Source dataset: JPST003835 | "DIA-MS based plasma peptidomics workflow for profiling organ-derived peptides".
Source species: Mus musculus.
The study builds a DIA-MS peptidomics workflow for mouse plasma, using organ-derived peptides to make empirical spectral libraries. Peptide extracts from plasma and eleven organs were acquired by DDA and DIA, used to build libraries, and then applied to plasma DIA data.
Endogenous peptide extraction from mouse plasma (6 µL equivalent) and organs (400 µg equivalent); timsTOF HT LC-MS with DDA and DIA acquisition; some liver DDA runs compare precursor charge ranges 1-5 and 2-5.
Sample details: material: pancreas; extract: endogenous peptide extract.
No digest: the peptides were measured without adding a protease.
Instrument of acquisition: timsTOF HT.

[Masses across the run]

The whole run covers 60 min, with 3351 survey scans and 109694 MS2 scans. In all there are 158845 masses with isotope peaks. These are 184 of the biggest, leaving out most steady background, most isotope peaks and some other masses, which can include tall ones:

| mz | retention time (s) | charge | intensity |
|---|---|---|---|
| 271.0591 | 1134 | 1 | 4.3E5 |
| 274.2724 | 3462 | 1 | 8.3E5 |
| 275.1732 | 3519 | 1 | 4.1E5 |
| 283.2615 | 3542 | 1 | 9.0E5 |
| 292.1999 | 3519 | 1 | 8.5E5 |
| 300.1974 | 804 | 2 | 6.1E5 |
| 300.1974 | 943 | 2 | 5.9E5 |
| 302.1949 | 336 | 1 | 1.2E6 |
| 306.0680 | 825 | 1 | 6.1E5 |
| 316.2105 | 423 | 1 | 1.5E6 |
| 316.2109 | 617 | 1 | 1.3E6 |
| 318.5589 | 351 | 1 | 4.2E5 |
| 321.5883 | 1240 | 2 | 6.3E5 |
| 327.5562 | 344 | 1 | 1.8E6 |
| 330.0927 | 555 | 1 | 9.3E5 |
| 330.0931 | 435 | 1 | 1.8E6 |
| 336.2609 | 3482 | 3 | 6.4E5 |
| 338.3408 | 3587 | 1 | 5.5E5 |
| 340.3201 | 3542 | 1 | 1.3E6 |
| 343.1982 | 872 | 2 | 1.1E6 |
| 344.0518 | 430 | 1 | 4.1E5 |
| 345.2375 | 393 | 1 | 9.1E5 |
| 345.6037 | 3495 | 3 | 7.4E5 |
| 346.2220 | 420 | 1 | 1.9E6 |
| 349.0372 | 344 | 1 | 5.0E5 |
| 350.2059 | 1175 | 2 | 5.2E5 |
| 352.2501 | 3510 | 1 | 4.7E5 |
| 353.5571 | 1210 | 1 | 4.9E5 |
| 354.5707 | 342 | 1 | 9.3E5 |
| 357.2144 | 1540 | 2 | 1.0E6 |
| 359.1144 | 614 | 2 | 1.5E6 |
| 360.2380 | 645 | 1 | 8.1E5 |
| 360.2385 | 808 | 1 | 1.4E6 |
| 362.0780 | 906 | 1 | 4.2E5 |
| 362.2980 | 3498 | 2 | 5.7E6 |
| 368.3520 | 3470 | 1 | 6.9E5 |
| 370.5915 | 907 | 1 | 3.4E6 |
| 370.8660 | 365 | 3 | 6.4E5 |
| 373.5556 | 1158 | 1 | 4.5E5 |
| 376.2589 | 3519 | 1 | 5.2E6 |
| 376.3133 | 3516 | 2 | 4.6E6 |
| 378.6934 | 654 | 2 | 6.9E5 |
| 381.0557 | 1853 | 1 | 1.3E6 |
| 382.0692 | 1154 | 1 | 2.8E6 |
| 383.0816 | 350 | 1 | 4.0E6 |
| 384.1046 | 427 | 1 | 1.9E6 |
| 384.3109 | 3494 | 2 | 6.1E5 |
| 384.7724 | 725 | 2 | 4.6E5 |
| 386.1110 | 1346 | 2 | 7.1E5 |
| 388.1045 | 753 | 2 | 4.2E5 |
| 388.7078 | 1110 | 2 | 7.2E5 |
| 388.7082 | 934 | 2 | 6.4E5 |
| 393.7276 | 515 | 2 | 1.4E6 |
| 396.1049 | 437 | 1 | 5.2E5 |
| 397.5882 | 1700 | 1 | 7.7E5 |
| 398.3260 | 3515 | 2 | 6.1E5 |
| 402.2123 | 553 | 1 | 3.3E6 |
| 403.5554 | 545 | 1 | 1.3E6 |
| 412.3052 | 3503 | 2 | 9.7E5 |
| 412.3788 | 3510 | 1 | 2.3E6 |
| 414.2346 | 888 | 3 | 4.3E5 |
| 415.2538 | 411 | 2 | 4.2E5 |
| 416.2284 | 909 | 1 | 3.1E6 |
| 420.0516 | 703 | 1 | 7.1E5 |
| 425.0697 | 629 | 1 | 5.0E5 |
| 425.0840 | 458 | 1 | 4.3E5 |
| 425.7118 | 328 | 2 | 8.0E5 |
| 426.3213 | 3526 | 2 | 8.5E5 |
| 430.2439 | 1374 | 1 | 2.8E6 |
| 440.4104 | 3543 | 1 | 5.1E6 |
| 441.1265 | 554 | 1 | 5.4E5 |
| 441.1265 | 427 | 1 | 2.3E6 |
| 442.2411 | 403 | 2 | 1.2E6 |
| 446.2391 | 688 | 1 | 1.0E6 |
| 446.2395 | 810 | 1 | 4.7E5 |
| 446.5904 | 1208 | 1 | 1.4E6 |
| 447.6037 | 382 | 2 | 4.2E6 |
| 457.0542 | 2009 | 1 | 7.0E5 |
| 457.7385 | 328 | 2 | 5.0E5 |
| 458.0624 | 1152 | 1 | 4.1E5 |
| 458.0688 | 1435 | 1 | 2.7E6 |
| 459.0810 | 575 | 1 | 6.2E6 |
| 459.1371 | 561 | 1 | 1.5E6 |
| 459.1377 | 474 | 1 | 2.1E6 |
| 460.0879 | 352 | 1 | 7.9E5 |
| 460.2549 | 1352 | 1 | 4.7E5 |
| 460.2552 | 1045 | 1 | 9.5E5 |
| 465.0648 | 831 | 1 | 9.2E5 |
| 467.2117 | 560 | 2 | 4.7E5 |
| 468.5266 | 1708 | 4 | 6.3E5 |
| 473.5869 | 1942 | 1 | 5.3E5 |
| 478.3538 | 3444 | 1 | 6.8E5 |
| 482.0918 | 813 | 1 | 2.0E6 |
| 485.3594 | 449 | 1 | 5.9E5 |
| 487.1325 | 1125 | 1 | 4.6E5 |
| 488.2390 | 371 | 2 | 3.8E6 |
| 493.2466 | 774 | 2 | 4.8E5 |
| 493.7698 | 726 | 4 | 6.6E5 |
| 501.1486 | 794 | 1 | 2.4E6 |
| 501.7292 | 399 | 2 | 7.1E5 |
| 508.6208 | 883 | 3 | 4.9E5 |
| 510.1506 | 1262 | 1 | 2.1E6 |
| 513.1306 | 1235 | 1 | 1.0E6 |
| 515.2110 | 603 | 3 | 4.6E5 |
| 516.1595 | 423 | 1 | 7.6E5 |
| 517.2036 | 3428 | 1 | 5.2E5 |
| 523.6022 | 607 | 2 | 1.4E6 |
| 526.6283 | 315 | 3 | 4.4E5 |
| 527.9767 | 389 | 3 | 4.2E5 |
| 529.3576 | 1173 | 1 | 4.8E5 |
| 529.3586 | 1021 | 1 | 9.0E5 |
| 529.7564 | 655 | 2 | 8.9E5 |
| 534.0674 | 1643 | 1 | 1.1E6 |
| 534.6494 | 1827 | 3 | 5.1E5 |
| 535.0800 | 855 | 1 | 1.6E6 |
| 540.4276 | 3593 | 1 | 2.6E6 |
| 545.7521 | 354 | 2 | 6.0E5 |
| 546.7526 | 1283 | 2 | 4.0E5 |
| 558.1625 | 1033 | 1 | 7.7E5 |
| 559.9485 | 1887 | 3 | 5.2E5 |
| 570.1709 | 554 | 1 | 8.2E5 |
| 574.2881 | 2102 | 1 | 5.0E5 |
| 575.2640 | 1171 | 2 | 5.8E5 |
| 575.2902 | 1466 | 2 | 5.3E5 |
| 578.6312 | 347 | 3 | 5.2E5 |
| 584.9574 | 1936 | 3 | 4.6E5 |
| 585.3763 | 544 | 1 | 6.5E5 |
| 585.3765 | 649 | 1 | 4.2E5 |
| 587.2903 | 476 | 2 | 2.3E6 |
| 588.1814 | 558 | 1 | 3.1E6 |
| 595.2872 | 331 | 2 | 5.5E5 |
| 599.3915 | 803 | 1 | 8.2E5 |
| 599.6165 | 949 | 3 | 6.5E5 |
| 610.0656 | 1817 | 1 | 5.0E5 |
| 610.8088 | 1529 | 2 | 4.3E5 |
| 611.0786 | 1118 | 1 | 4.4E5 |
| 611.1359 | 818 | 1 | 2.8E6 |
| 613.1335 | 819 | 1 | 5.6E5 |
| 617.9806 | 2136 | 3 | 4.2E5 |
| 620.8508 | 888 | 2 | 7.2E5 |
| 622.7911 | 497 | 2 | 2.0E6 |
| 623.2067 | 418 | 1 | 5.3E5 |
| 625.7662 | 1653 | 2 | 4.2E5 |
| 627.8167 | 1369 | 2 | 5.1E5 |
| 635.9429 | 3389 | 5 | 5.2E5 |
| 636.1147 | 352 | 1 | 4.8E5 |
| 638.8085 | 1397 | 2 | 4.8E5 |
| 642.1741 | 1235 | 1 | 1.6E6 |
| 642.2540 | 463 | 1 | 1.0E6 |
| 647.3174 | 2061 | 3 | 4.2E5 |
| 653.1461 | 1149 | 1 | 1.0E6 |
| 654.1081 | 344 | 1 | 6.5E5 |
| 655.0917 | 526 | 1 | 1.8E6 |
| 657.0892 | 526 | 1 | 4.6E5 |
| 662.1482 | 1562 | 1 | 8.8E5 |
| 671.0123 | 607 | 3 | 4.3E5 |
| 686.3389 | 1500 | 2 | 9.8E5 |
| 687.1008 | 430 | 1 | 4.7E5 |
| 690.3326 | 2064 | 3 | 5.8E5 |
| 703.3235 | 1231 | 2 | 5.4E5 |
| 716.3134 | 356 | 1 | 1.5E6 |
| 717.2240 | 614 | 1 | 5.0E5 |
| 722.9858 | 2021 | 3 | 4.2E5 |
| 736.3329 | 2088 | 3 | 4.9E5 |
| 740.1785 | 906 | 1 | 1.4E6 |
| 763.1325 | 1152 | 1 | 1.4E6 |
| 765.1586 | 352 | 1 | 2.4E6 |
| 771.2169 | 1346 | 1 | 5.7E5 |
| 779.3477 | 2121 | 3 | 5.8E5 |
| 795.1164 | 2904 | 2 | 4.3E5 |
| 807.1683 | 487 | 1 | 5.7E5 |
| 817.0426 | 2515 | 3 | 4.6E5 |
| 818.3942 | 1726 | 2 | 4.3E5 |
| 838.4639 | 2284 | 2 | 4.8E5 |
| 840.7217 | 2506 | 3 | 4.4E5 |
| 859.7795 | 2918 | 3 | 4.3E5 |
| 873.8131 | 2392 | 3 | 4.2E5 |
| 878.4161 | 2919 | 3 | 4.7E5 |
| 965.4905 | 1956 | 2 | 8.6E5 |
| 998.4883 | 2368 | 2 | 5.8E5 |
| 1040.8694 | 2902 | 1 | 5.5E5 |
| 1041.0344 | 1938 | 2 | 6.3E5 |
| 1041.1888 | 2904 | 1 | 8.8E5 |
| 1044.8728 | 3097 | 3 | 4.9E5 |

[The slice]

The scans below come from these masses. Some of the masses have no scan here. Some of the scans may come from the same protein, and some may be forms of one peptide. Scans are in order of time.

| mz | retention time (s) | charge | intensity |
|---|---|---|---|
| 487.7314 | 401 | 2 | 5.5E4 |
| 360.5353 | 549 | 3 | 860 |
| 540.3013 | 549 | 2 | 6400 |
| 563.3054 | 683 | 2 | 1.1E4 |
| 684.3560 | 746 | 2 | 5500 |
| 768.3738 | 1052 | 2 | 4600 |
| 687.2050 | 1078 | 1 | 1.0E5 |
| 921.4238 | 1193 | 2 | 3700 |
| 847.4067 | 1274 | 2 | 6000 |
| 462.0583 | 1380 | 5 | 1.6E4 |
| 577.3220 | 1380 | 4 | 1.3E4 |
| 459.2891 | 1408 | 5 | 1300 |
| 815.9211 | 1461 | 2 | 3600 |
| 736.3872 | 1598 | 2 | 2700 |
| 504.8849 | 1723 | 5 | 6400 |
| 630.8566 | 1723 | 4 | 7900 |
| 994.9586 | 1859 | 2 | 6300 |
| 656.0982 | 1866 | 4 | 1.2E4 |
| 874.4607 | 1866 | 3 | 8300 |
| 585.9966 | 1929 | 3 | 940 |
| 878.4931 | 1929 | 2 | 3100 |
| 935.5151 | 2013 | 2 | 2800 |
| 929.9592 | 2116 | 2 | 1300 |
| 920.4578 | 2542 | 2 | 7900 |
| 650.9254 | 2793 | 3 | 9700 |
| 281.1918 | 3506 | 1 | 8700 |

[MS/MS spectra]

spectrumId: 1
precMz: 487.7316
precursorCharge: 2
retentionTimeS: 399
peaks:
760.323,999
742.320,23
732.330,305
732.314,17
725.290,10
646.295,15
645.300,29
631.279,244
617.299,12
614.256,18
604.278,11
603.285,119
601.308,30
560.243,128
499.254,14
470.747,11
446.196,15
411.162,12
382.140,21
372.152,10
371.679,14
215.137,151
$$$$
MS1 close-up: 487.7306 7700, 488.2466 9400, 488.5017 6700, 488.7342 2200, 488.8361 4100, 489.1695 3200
Possible peptides:
1) DRSSNAEPV (0.90)
Marked peaks:
215.137: y2
446.196: b4
560.243: b5
631.279: b6
760.323: b7
614.256: b6-NH3
742.320: b7-H2O
372.152: b7-NH3++
603.285: a6
732.330: a7

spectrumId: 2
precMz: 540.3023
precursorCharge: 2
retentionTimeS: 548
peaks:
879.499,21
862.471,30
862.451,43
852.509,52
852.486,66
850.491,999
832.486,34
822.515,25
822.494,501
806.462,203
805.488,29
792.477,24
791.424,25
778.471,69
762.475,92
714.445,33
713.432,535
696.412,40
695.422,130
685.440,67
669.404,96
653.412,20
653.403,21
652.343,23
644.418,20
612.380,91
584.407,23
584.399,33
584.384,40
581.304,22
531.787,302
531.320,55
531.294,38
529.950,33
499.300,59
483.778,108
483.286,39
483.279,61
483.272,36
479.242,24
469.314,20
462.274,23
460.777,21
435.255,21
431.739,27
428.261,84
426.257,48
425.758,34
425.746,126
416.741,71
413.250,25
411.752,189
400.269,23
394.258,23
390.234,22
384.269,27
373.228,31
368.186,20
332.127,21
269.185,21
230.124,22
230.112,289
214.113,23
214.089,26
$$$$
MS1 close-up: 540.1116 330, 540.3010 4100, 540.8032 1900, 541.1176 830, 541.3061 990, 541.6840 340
Possible peptides:
1) SIARAITHPN (0.99)
Marked peaks:
230.112: y2
581.304: y5
652.343: y6
428.261: b4
499.300: b5
612.380: b6
713.432: b7
850.491: b8
425.746: b8++
791.424: y7-NH3
862.451: y8-NH3
695.422: b7-H2O
696.412: b7-NH3
832.486: b8-H2O
416.741: b8-H2O++
400.269: a4
584.384: a6
685.440: a7
822.494: a8
531.294: precursor-H2O++
531.787: precursor-NH3++

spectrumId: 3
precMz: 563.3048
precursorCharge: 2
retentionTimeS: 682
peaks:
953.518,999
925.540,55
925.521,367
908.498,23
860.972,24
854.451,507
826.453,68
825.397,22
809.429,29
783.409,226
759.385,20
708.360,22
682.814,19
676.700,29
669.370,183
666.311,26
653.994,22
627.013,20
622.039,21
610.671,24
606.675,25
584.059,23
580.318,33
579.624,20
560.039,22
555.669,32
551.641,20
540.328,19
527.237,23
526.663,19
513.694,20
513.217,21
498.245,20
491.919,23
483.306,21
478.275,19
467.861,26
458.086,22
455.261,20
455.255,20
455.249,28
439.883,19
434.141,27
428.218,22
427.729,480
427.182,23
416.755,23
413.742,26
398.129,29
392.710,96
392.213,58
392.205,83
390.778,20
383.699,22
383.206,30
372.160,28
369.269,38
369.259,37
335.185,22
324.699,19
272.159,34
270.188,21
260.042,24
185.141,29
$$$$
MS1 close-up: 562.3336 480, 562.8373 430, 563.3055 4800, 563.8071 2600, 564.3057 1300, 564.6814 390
Possible peptides:
1) RIVNGENAVPG (0.99)
Marked peaks:
272.159: y3
270.188: b2
369.259: b3
483.306: b4
540.328: b5
669.370: b6
335.185: b6++
783.409: b7
392.205: b7++
854.451: b8
427.729: b8++
953.518: b9
383.206: b7-H2O++
383.699: b7-NH3++
826.453: a8
925.521: a9

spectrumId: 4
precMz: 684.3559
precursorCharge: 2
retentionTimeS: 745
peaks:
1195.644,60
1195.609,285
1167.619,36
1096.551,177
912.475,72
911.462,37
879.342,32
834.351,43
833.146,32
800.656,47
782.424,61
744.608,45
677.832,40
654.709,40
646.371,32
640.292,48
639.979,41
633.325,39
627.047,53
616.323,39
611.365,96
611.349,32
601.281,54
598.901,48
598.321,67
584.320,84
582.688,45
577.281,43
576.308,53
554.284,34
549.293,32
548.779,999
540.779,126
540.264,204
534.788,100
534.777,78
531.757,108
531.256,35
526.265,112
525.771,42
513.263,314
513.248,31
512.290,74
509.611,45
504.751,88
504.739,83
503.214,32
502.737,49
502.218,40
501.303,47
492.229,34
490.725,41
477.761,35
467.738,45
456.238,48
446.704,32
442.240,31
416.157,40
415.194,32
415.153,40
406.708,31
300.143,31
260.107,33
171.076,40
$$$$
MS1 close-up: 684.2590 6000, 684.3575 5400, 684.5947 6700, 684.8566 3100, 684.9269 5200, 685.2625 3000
Against scan 3, this peptide measures about 242.10 Da heavier. Moved by the same mass, divided by the ion's charge: scan 3's b2 to 512.290 (b4 here), b3 to 611.365 (b5 here), b5 to 782.424 (b7 here), b6 to 911.462 (b8 here), b6++ to 456.238 (b8++ here).
Possible peptides:
1) NQRIVNGENAVPG (0.99)
Marked peaks:
512.290: b4
611.365: b5
782.424: b7
911.462: b8
456.238: b8++
513.263: b9++
1096.551: b10
548.779: b10++
1195.609: b11
598.321: b11++
504.751: b9-NH3++
540.264: b10-NH3++
1167.619: a11

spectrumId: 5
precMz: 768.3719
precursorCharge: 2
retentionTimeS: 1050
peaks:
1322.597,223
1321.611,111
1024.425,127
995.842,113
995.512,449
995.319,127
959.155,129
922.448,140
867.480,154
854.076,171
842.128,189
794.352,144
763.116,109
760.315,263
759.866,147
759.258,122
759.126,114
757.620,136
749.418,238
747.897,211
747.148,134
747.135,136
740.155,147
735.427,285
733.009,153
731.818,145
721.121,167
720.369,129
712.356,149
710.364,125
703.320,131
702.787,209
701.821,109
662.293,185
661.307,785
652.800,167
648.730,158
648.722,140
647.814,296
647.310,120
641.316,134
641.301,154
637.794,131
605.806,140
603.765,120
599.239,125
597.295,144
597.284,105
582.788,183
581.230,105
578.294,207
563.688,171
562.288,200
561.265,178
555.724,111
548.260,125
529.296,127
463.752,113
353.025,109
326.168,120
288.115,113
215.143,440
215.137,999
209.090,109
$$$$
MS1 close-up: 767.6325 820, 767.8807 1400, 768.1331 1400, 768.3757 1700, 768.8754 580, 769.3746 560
Possible peptides:
1) VLGEYDRSSNAEPV (0.90)
Marked peaks:
215.137: y2
703.320: y7
662.293: y12++
562.288: b5
561.265: b10++
1321.611: b12
661.307: b12++
326.168: y3-H2O
652.800: b12-NH3++
759.866: precursor-NH3++

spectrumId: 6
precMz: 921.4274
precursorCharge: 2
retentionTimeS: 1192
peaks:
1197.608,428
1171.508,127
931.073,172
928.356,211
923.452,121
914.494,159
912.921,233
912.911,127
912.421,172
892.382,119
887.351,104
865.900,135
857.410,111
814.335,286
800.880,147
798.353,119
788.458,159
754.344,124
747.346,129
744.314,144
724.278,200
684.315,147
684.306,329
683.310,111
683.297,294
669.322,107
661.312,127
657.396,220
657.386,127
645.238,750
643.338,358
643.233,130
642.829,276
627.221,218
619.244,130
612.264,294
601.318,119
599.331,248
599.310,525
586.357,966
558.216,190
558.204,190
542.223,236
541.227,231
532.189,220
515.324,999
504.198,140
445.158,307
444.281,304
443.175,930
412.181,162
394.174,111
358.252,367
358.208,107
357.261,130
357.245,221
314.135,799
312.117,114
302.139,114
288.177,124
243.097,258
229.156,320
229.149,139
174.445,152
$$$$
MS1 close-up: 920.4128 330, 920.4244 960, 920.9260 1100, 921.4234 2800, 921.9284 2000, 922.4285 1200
Possible peptides:
1) (+42.01)-AEAEDSPGEQEAAASKPL (0.99)
Marked peaks:
229.156: y2
357.245: y3
444.281: y4
515.324: y5
586.357: y6
657.396: y7
914.494: y9
1197.608: y12
599.310: y12++
642.829: y13++
243.097: b2
314.135: b3
443.175: b4
558.204: b5
645.238: b6
928.356: b9
627.221: b6-H2O
724.278: b7-H2O
798.353: b16-H2O++
912.421: precursor-H2O++
912.911: precursor-NH3++
358.208: internal AASK
412.181: internal PGEQ
445.158: internal EAED
541.227: internal PGEQE
612.264: internal PGEQEA
912.921: precursor-H2O++ iso1

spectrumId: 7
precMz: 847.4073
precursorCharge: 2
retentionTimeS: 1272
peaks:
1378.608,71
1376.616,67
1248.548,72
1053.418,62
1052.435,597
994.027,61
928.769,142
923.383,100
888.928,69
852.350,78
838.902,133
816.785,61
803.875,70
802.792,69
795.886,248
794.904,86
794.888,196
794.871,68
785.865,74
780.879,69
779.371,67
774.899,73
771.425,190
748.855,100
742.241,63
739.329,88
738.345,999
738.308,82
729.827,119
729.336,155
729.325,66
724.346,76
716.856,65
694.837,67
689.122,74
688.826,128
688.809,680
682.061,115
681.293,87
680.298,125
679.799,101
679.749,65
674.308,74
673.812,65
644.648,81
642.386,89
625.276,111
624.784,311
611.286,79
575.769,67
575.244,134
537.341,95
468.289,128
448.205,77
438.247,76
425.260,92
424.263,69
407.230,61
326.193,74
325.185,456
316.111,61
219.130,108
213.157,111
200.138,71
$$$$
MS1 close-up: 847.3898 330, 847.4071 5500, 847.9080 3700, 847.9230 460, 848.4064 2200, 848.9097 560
Possible peptides:
1) EYDRSSNAEPVQVLS (0.99)
Marked peaks:
219.130: y2
642.386: y6
771.425: y7
738.308: b6
852.350: b7
923.383: b8
1052.435: b9
575.244: b10++
1248.548: b11
624.784: b11++
1376.616: b12
688.809: b12++
738.345: b13++
794.888: b14++
679.799: b12-H2O++
680.298: b12-NH3++
729.336: b13-H2O++
729.827: b13-NH3++
838.902: precursor-NH3++
325.185: internal PVQ
537.341: internal PVQVL

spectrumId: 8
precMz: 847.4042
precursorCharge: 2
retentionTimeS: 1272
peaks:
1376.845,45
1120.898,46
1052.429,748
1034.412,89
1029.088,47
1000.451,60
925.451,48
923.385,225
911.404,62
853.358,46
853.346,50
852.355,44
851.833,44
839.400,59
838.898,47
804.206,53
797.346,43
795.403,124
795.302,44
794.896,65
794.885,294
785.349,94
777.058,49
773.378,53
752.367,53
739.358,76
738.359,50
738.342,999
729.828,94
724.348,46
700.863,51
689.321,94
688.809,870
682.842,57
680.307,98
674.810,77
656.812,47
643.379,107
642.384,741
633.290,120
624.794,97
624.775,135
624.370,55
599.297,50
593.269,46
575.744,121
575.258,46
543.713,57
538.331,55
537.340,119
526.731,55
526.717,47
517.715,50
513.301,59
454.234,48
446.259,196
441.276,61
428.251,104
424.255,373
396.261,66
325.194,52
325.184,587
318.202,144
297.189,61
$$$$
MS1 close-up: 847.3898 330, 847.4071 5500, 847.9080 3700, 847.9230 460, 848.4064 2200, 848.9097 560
The same precursor as scan 7 and at about the same time. Recurring here: scan 7's b7, b8, b9, b11++, b12++, b13++, b14++ and y6.
Possible peptides:
1) EYDRSSNAEPVQVLS (0.99)
Marked peaks:
318.202: y3
446.259: y4
642.384: y6
852.355: b7
923.385: b8
1052.429: b9
526.717: b9++
624.775: b11++
688.809: b12++
738.342: b13++
794.885: b14++
428.251: y4-H2O
624.370: y6-H2O
1034.412: b9-H2O
517.715: b9-H2O++
729.828: b13-NH3++
838.898: precursor-NH3++
424.255: internal PVQV
537.340: internal PVQVL
839.400: precursor-NH3++ iso1
853.358: b7 iso1

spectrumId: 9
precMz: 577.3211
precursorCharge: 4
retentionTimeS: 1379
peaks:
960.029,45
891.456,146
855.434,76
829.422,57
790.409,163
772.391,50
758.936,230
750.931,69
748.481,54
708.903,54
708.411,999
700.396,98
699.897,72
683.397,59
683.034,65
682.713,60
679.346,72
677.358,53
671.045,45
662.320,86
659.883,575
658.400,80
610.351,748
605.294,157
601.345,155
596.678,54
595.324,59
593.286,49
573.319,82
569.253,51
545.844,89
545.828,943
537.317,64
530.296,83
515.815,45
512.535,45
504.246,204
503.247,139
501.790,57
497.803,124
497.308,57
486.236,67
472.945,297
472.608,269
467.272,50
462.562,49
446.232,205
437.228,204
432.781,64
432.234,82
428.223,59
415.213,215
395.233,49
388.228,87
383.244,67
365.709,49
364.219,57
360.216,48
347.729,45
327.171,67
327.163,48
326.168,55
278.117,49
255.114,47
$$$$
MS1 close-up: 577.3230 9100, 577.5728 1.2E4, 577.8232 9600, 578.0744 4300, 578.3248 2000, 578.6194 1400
Possible peptides:
1) (+42.01)-AFKDTGKTPVEPEVAIHRIR (0.99)
Marked peaks:
347.729: y5++
383.244: y6++
432.781: y7++
497.308: y8++
545.828: y9++
364.219: y9+++
610.351: y10++
659.883: y11++
708.411: y12++
472.608: y12+++
758.936: y13++
682.713: y18+++
504.246: b4
605.294: b5
662.320: b6
790.409: b7
891.456: b8
446.232: b8++
537.317: y9-NH3++
601.345: y10-H2O++
699.897: y12-NH3++
486.236: b4-H2O
772.391: b7-H2O
437.228: b8-H2O++
472.945: y12+++ iso1
700.396: y12-NH3++ iso1

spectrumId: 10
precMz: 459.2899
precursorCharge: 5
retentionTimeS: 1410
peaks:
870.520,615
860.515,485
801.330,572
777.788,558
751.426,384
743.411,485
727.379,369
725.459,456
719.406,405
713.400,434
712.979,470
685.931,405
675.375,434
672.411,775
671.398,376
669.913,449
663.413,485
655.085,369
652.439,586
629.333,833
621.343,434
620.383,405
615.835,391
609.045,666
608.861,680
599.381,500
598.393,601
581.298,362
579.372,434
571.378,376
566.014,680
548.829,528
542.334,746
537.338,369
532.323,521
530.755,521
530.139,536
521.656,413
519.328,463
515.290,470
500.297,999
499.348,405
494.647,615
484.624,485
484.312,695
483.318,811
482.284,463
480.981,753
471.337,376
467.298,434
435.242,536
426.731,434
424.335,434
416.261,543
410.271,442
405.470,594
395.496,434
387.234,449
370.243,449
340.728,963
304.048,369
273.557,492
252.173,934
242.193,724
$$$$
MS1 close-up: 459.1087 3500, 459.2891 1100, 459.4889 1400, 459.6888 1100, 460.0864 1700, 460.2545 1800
Possible peptides:
1) AIRSSNLKQLKKVEVPKLLQ (0.90)
Marked peaks:
598.393: y5
515.290: b5
629.333: b6
870.520: b8
620.383: b11++
484.312: y4-NH3
725.459: b13-NH3++

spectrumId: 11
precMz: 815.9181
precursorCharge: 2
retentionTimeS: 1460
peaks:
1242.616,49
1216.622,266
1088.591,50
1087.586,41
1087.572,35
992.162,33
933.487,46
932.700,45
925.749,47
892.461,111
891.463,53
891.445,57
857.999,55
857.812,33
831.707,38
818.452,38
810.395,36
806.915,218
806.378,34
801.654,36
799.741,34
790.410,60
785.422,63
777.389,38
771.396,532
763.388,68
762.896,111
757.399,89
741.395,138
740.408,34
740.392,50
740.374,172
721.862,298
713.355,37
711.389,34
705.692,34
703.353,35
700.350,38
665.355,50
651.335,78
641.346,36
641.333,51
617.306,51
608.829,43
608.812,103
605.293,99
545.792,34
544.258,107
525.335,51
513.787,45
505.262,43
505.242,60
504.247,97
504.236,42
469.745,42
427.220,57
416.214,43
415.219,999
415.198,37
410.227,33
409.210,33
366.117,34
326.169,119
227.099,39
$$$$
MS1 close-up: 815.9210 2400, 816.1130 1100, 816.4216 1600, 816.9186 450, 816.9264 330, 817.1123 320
Compared with scan 9, the neutral mass is about 675.43 Da lighter. The peaks in common include scan 9's b4, b5, b7 and b8.
Possible peptides:
1) (+42.01)-AFKDTGKTPVEPEVA (0.99)
Marked peaks:
415.219: y4
544.258: y5
740.374: y7
1242.616: y12
504.247: b4
605.293: b5
790.410: b7
891.463: b8
1087.572: b10
1216.622: b11
608.812: b11++
721.862: b13++
771.396: b14++
505.262: y10-NH3++
713.355: b13-NH3++
762.896: b14-NH3++
806.915: precursor-H2O++
326.169: internal PVE
427.220: internal TPVE
651.335: internal PVEPEV

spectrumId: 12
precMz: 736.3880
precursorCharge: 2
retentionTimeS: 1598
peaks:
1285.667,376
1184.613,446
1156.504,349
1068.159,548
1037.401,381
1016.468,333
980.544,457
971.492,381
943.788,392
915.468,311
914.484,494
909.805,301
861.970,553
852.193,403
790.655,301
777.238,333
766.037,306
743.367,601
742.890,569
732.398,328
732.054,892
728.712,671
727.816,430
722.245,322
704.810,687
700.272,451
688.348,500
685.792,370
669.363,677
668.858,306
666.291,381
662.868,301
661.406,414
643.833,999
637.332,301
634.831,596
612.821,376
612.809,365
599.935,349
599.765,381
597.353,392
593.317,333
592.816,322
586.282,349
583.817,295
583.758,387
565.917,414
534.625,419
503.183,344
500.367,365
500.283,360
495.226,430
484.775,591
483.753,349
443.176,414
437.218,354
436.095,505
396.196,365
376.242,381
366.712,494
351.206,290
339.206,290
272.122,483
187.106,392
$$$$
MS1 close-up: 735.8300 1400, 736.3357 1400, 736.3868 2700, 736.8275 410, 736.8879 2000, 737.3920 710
Possible peptides:
1) TGWGRISGVGNVTPA (0.90)
Marked peaks:
187.106: y2
914.484: b9
971.492: b10
1184.613: b12
592.816: b12++
1285.667: b13
583.817: b12-H2O++
634.831: b13-NH3++
593.317: b12++ iso1

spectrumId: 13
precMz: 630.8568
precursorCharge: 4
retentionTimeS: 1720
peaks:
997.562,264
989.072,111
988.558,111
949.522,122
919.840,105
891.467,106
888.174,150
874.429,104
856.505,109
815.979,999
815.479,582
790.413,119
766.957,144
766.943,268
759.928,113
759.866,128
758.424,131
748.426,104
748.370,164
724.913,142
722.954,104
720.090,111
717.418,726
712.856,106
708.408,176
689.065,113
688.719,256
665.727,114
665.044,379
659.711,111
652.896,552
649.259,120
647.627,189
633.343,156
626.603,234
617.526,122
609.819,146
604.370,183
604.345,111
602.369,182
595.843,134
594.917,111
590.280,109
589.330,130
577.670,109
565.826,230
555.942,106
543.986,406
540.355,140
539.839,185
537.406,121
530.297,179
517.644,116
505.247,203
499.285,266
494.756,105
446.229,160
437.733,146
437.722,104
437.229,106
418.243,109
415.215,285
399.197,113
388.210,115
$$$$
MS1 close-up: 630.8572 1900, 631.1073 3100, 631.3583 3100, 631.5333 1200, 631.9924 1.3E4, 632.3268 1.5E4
Relative to scan 9, the neutral mass is about 214.14 Da heavier. Recurring here: that scan's b7, b8 and b8++. Moved by the same mass, divided by the ion's charge: scan 9's y8++ to 604.370 (y10++ here), y9++ to 652.896 (y11++ here), y10++ to 717.418 (y12++ here), y11++ to 766.943 (y13++ here), y12++ to 815.479 (y14++ here).
Possible peptides:
1) (+42.01)-AFKDTGKTPVEPEVAIHRIRIT (0.90)
Marked peaks:
604.370: y10++
652.896: y11++
717.418: y12++
766.943: y13++
815.479: y14++
543.986: y14+++
577.670: y15+++
565.826: y20++++
790.413: b7
891.467: b8
446.229: b8++
494.756: b9++
708.408: y12-H2O++
874.429: b8-NH3
437.229: b8-H2O++
437.722: b8-NH3++
712.856: b13-H2O++
626.603: precursor-NH3++++
815.979: y14++ iso1

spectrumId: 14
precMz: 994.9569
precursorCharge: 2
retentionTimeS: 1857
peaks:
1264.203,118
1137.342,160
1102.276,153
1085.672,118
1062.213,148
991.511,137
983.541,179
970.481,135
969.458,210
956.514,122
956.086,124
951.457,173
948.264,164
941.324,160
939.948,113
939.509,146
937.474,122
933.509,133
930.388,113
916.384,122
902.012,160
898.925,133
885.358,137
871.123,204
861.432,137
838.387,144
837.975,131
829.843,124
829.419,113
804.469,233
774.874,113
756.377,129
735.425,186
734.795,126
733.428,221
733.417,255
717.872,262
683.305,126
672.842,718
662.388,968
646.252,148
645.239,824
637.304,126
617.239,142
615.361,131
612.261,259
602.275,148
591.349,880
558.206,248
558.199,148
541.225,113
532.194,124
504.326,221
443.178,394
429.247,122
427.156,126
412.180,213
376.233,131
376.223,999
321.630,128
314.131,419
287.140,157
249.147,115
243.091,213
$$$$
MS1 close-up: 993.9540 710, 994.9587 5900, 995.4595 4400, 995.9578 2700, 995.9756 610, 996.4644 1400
Against scan 6, this peptide measures about 147.06 Da heavier. Recurring here: that scan's b3, b4, b5 and b6. Moved by the same mass: that scan's y2 to 376.223 (y3 here), y4 to 591.349 (y5 here), y5 to 662.388 (y6 here), y6 to 733.428 (y7 here), y7 to 804.469 (y8 here).
Possible peptides:
1) (+42.01)-AEAEDSPGEQEAAASKPLF (0.99)
Marked peaks:
376.223: y3
504.326: y4
591.349: y5
662.388: y6
733.428: y7
804.469: y8
933.509: y9
672.842: y13++
838.387: y16++
314.131: b3
443.178: b4
558.206: b5
645.239: b6
617.239: a6
541.225: internal PGEQE
612.261: internal PGEQEA

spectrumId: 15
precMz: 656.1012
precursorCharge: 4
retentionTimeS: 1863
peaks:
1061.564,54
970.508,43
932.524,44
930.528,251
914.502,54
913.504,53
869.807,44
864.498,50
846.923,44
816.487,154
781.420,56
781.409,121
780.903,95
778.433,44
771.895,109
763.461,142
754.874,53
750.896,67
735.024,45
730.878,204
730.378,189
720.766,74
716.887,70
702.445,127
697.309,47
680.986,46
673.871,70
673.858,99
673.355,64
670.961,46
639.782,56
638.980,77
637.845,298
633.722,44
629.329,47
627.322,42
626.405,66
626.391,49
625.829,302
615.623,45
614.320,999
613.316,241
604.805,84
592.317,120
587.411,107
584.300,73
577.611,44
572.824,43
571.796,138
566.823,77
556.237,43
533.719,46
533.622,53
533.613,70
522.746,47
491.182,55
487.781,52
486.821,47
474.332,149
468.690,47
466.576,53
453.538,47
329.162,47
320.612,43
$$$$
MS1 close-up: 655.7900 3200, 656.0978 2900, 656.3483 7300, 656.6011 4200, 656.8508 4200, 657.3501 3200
Possible peptides:
1) IARAITHPNWNANTMNNDLTLLK (0.99)
Marked peaks:
474.332: y4
587.411: y5
702.445: y6
816.487: y7
930.528: y8
1061.564: y9
626.405: b6
763.461: b7
487.781: b9++
637.845: b11++
673.355: b12++
730.378: b13++
780.903: b14++
913.504: y8-NH3
629.329: b11-NH3++
771.895: b14-H2O++
697.309: internal PNWNAN
673.858: b12++ iso1
730.878: b13++ iso1
781.409: b14++ iso1
914.502: y8-NH3 iso1

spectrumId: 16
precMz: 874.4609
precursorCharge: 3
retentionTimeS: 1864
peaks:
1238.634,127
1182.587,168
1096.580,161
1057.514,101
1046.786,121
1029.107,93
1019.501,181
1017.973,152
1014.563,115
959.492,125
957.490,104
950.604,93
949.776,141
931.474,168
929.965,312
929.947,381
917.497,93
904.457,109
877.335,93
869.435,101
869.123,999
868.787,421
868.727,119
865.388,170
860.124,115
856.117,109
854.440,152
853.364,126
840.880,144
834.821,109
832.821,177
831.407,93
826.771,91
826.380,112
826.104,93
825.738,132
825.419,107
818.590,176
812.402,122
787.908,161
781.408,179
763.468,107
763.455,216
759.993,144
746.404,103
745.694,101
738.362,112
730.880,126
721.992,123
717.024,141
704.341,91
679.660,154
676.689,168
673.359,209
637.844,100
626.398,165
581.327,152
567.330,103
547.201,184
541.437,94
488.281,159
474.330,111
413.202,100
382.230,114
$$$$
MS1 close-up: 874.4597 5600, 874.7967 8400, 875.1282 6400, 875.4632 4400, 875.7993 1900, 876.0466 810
Same neutral mass as scan 15, in a different charge state and at about the same time. Shared peaks include scan 15's b6, b7, b11++, b12++ and y4.
Possible peptides:
1) IARAITHPNWNANTMNNDLTLLK (0.90)
Marked peaks:
474.330: y4
929.965: y16++
626.398: b6
763.455: b7
382.230: b7++
637.844: b11++
673.359: b12++
1017.973: b18++
868.787: precursor-NH3+++
869.123: precursor-NH3+++ iso1

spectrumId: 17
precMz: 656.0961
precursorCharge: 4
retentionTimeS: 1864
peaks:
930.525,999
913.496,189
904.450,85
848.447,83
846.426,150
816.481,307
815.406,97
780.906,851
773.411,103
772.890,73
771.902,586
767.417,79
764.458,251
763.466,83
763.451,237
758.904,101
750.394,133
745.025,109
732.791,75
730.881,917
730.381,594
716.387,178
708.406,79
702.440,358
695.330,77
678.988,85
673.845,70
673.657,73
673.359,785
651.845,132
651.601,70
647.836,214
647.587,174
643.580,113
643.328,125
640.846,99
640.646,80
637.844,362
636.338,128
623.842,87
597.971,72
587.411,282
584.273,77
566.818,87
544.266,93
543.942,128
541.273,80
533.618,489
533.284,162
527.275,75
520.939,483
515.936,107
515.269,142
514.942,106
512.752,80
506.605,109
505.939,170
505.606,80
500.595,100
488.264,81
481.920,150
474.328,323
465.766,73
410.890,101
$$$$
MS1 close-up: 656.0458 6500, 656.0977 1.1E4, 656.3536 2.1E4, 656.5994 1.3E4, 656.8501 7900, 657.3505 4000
Same neutral mass as scan 16, at another charge and at about the same time. Recurring here: that scan's b7, b11++, b12++ and y4.
Possible peptides:
1) IARAITHPNWNANTMNNDLTLLK (0.90)
Marked peaks:
474.328: y4
587.411: y5
702.440: y6
816.481: y7
930.525: y8
465.766: y8++
763.451: b7
637.844: b11++
673.359: b12++
730.381: b13++
780.906: b14++
520.939: b14+++
846.426: b15++
640.646: b17+++
678.988: b18+++
913.496: y8-NH3
815.406: y14-H2O++
771.902: b14-H2O++
651.845: precursor-NH3++++
730.881: b13++ iso1

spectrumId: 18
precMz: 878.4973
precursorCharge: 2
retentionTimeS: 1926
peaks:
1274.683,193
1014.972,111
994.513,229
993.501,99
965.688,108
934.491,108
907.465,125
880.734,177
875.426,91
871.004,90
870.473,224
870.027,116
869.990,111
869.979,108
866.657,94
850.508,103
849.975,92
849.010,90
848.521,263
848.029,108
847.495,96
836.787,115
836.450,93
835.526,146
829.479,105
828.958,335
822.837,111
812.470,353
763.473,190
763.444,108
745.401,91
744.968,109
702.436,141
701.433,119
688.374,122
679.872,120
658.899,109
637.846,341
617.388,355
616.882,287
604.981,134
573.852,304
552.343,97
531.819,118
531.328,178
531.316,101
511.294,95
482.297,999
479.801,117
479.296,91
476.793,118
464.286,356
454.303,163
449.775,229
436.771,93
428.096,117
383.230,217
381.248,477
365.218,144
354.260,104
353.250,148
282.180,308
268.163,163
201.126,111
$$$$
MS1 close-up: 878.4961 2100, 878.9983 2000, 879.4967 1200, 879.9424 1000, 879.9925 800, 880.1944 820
Possible peptides:
1) VPAITPALSYNQRIVN (0.90)
Marked peaks:
993.501: y8
1274.683: y11
637.846: y11++
688.374: y12++
828.958: y15++
268.163: b3
381.248: b4
482.297: b5
763.473: b8
850.508: b9
812.470: b15++
464.286: b5-H2O
454.303: a5
869.979: precursor-NH3++
282.180: internal PAI
383.230: internal PAIT

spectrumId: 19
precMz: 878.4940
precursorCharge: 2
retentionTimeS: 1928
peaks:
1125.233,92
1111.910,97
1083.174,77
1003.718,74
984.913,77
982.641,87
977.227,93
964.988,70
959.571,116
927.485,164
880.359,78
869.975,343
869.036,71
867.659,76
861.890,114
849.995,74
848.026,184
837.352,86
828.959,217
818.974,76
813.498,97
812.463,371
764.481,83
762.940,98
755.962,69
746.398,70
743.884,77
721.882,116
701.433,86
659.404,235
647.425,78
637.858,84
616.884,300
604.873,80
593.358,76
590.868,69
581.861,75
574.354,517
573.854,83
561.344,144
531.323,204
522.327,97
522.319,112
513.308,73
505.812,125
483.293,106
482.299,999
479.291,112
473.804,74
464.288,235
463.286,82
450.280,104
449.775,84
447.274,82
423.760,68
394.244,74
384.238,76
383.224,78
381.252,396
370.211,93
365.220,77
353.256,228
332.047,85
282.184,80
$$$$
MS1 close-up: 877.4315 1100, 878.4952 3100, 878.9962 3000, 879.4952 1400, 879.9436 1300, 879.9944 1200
The same precursor as scan 18 and at about the same time. The peaks in common include scan 18's b4, b5, b15++, y11++ and y15++.
Possible peptides:
1) VPAITPALSYNQRIVN (0.90)
Marked peaks:
637.858: y11++
828.959: y15++
381.252: b4
482.299: b5
762.940: b14++
812.463: b15++
464.288: b5-H2O
561.344: b6-H2O
353.256: a4
869.975: precursor-NH3++
282.184: internal PAI

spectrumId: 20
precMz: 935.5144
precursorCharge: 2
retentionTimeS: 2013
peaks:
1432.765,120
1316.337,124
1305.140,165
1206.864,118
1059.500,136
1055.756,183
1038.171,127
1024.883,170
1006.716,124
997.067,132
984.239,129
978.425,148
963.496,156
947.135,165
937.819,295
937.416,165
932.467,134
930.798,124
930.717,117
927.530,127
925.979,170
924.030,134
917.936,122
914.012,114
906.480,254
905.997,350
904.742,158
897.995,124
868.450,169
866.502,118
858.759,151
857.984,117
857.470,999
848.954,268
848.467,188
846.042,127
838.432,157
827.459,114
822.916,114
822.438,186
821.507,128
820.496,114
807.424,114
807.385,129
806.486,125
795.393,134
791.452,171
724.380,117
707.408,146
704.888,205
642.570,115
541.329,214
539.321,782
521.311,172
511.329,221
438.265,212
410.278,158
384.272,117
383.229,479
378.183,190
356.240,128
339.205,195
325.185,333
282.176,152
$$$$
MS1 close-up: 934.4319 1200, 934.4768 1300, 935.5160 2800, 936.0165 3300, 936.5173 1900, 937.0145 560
Possible peptides:
1) GVPAITPALSYNQRIVNG (0.99)
Marked peaks:
963.496: y8
1432.765: y13
857.470: y16++
325.185: b4
438.265: b5
539.321: b6
707.408: b8
820.496: b9
791.452: b15++
897.995: b17++
848.467: y16-H2O++
848.954: y16-NH3++
521.311: b6-H2O
410.278: a5
383.229: internal PAIT

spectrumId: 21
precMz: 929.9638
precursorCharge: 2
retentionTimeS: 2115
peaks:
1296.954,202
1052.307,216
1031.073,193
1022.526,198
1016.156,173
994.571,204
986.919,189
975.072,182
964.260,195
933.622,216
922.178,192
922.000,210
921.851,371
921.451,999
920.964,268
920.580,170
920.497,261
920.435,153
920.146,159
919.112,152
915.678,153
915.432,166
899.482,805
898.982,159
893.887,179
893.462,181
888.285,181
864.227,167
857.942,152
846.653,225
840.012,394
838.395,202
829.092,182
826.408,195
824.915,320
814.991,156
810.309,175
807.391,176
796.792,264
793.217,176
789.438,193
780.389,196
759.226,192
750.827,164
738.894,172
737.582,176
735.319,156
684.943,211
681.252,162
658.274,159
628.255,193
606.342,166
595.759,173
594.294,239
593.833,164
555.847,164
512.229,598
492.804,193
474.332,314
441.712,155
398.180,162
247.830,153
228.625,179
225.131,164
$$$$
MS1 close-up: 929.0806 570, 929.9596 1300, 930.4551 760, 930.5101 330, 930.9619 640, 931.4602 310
Possible peptides:
1) PNWNANTMNNDLTLLK (0.60)
Marked peaks:
474.332: y4
398.180: b3
512.229: b4
920.964: precursor-H2O++
921.451: precursor-NH3++

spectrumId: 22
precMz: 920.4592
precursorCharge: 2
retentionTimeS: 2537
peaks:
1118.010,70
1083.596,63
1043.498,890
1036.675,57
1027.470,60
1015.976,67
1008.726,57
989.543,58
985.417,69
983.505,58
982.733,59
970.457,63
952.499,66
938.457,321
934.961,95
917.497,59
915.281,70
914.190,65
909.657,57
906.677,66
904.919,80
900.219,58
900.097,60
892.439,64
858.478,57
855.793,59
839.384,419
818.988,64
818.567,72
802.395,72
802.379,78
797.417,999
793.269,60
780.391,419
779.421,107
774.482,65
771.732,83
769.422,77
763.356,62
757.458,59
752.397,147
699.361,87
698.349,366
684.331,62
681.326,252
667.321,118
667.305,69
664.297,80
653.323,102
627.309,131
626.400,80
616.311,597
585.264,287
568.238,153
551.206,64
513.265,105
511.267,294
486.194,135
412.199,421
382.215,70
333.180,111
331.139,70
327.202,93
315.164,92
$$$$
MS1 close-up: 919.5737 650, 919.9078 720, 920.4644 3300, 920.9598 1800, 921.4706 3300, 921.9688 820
Possible peptides:
1) IVNGENAVPGSWPWQVS (0.99)
Marked peaks:
333.180: y3
616.311: y5
802.395: y6
1043.498: y9
327.202: b3
513.265: b5
627.309: b6
698.349: b7
797.417: b8
315.164: y3-H2O
681.326: b7-NH3
780.391: b8-NH3
769.422: a8
331.139: internal GSW
412.199: internal PWQ
511.267: internal PWQV

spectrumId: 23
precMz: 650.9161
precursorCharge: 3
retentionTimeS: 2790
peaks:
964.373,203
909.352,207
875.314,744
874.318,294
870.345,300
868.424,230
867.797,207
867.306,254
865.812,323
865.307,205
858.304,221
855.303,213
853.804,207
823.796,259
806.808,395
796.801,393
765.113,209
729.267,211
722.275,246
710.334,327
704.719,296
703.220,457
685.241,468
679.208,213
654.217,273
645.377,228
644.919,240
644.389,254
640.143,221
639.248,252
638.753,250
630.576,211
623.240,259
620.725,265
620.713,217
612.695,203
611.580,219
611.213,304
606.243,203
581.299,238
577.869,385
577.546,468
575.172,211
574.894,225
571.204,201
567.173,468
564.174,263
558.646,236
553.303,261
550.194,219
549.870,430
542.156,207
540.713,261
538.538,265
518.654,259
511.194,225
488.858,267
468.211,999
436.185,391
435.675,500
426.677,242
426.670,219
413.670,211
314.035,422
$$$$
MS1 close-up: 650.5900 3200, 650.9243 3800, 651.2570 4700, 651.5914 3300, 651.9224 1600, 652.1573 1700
Possible peptides: unidentified

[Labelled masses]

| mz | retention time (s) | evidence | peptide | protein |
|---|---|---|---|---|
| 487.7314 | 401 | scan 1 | DRSSNAEPV | Ctrl |
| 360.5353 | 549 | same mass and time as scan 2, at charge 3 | SIARAITHPN | Ctrl |
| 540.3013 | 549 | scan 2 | SIARAITHPN | Ctrl |
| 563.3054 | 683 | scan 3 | RIVNGENAVPG | Ctrl |
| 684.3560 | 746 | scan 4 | NQRIVNGENAVPG | Ctrl |
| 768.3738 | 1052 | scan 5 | VLGEYDRSSNAEPV | Ctrl |
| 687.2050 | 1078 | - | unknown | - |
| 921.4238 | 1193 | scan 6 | (+42.01)-AEAEDSPGEQEAAASKPL | Yipf6 |
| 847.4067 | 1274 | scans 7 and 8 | EYDRSSNAEPVQVLS | Ctrl |
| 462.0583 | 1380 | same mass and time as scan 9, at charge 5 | (+42.01)-AFKDTGKTPVEPEVAIHRIR | Rps20 |
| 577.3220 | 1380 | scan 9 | (+42.01)-AFKDTGKTPVEPEVAIHRIR | Rps20 |
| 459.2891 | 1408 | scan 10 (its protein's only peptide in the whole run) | AIRSSNLKQLKKVEVPKLLQ | Lmod1 (rests on one peptide) |
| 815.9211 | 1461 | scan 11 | (+42.01)-AFKDTGKTPVEPEVA | Rps20 |
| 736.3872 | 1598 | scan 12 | TGWGRISGVGNVTPA | Ctrl |
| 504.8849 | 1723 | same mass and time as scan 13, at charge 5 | (+42.01)-AFKDTGKTPVEPEVAIHRIRIT | Rps20 |
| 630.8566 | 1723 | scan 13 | (+42.01)-AFKDTGKTPVEPEVAIHRIRIT | Rps20 |
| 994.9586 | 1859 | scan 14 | (+42.01)-AEAEDSPGEQEAAASKPLF | Yipf6 |
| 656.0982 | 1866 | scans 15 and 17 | IARAITHPNWNANTMNNDLTLLK | Ctrl |
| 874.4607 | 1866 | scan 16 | IARAITHPNWNANTMNNDLTLLK | Ctrl |
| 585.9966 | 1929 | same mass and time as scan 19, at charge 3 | VPAITPALSYNQRIVN | Ctrl |
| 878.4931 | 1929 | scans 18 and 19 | VPAITPALSYNQRIVN | Ctrl |
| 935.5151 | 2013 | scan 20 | GVPAITPALSYNQRIVNG | Ctrl |
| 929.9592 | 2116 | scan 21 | PNWNANTMNNDLTLLK (uncertain) | Ctrl, if the peptide is right |
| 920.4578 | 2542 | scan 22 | IVNGENAVPGSWPWQVS | Ctrl |
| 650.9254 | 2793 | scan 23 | unknown | - |
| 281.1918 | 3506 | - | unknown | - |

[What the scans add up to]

- Scans 1, 2, 3, 4, 5, 7, 8, 12, 15, 16, 17, 18, 19, 20 and 22: 11 peptides of Chymopasin (Ctrl, Q9ER05). These scans cover residues 20-50, 86-126 and 158-172 of its 264 residues. Scan 21 may belong here too.
- Scans 6 and 14: 2 peptides of Protein YIPF6 (Yipf6, Q8BR70). These scans cover residues 2-20 of its 236 residues.
- Scans 9, 11 and 13: 3 peptides of Small ribosomal subunit protein uS10 (Rps20, P60867). These scans cover residues 2-23 of its 119 residues.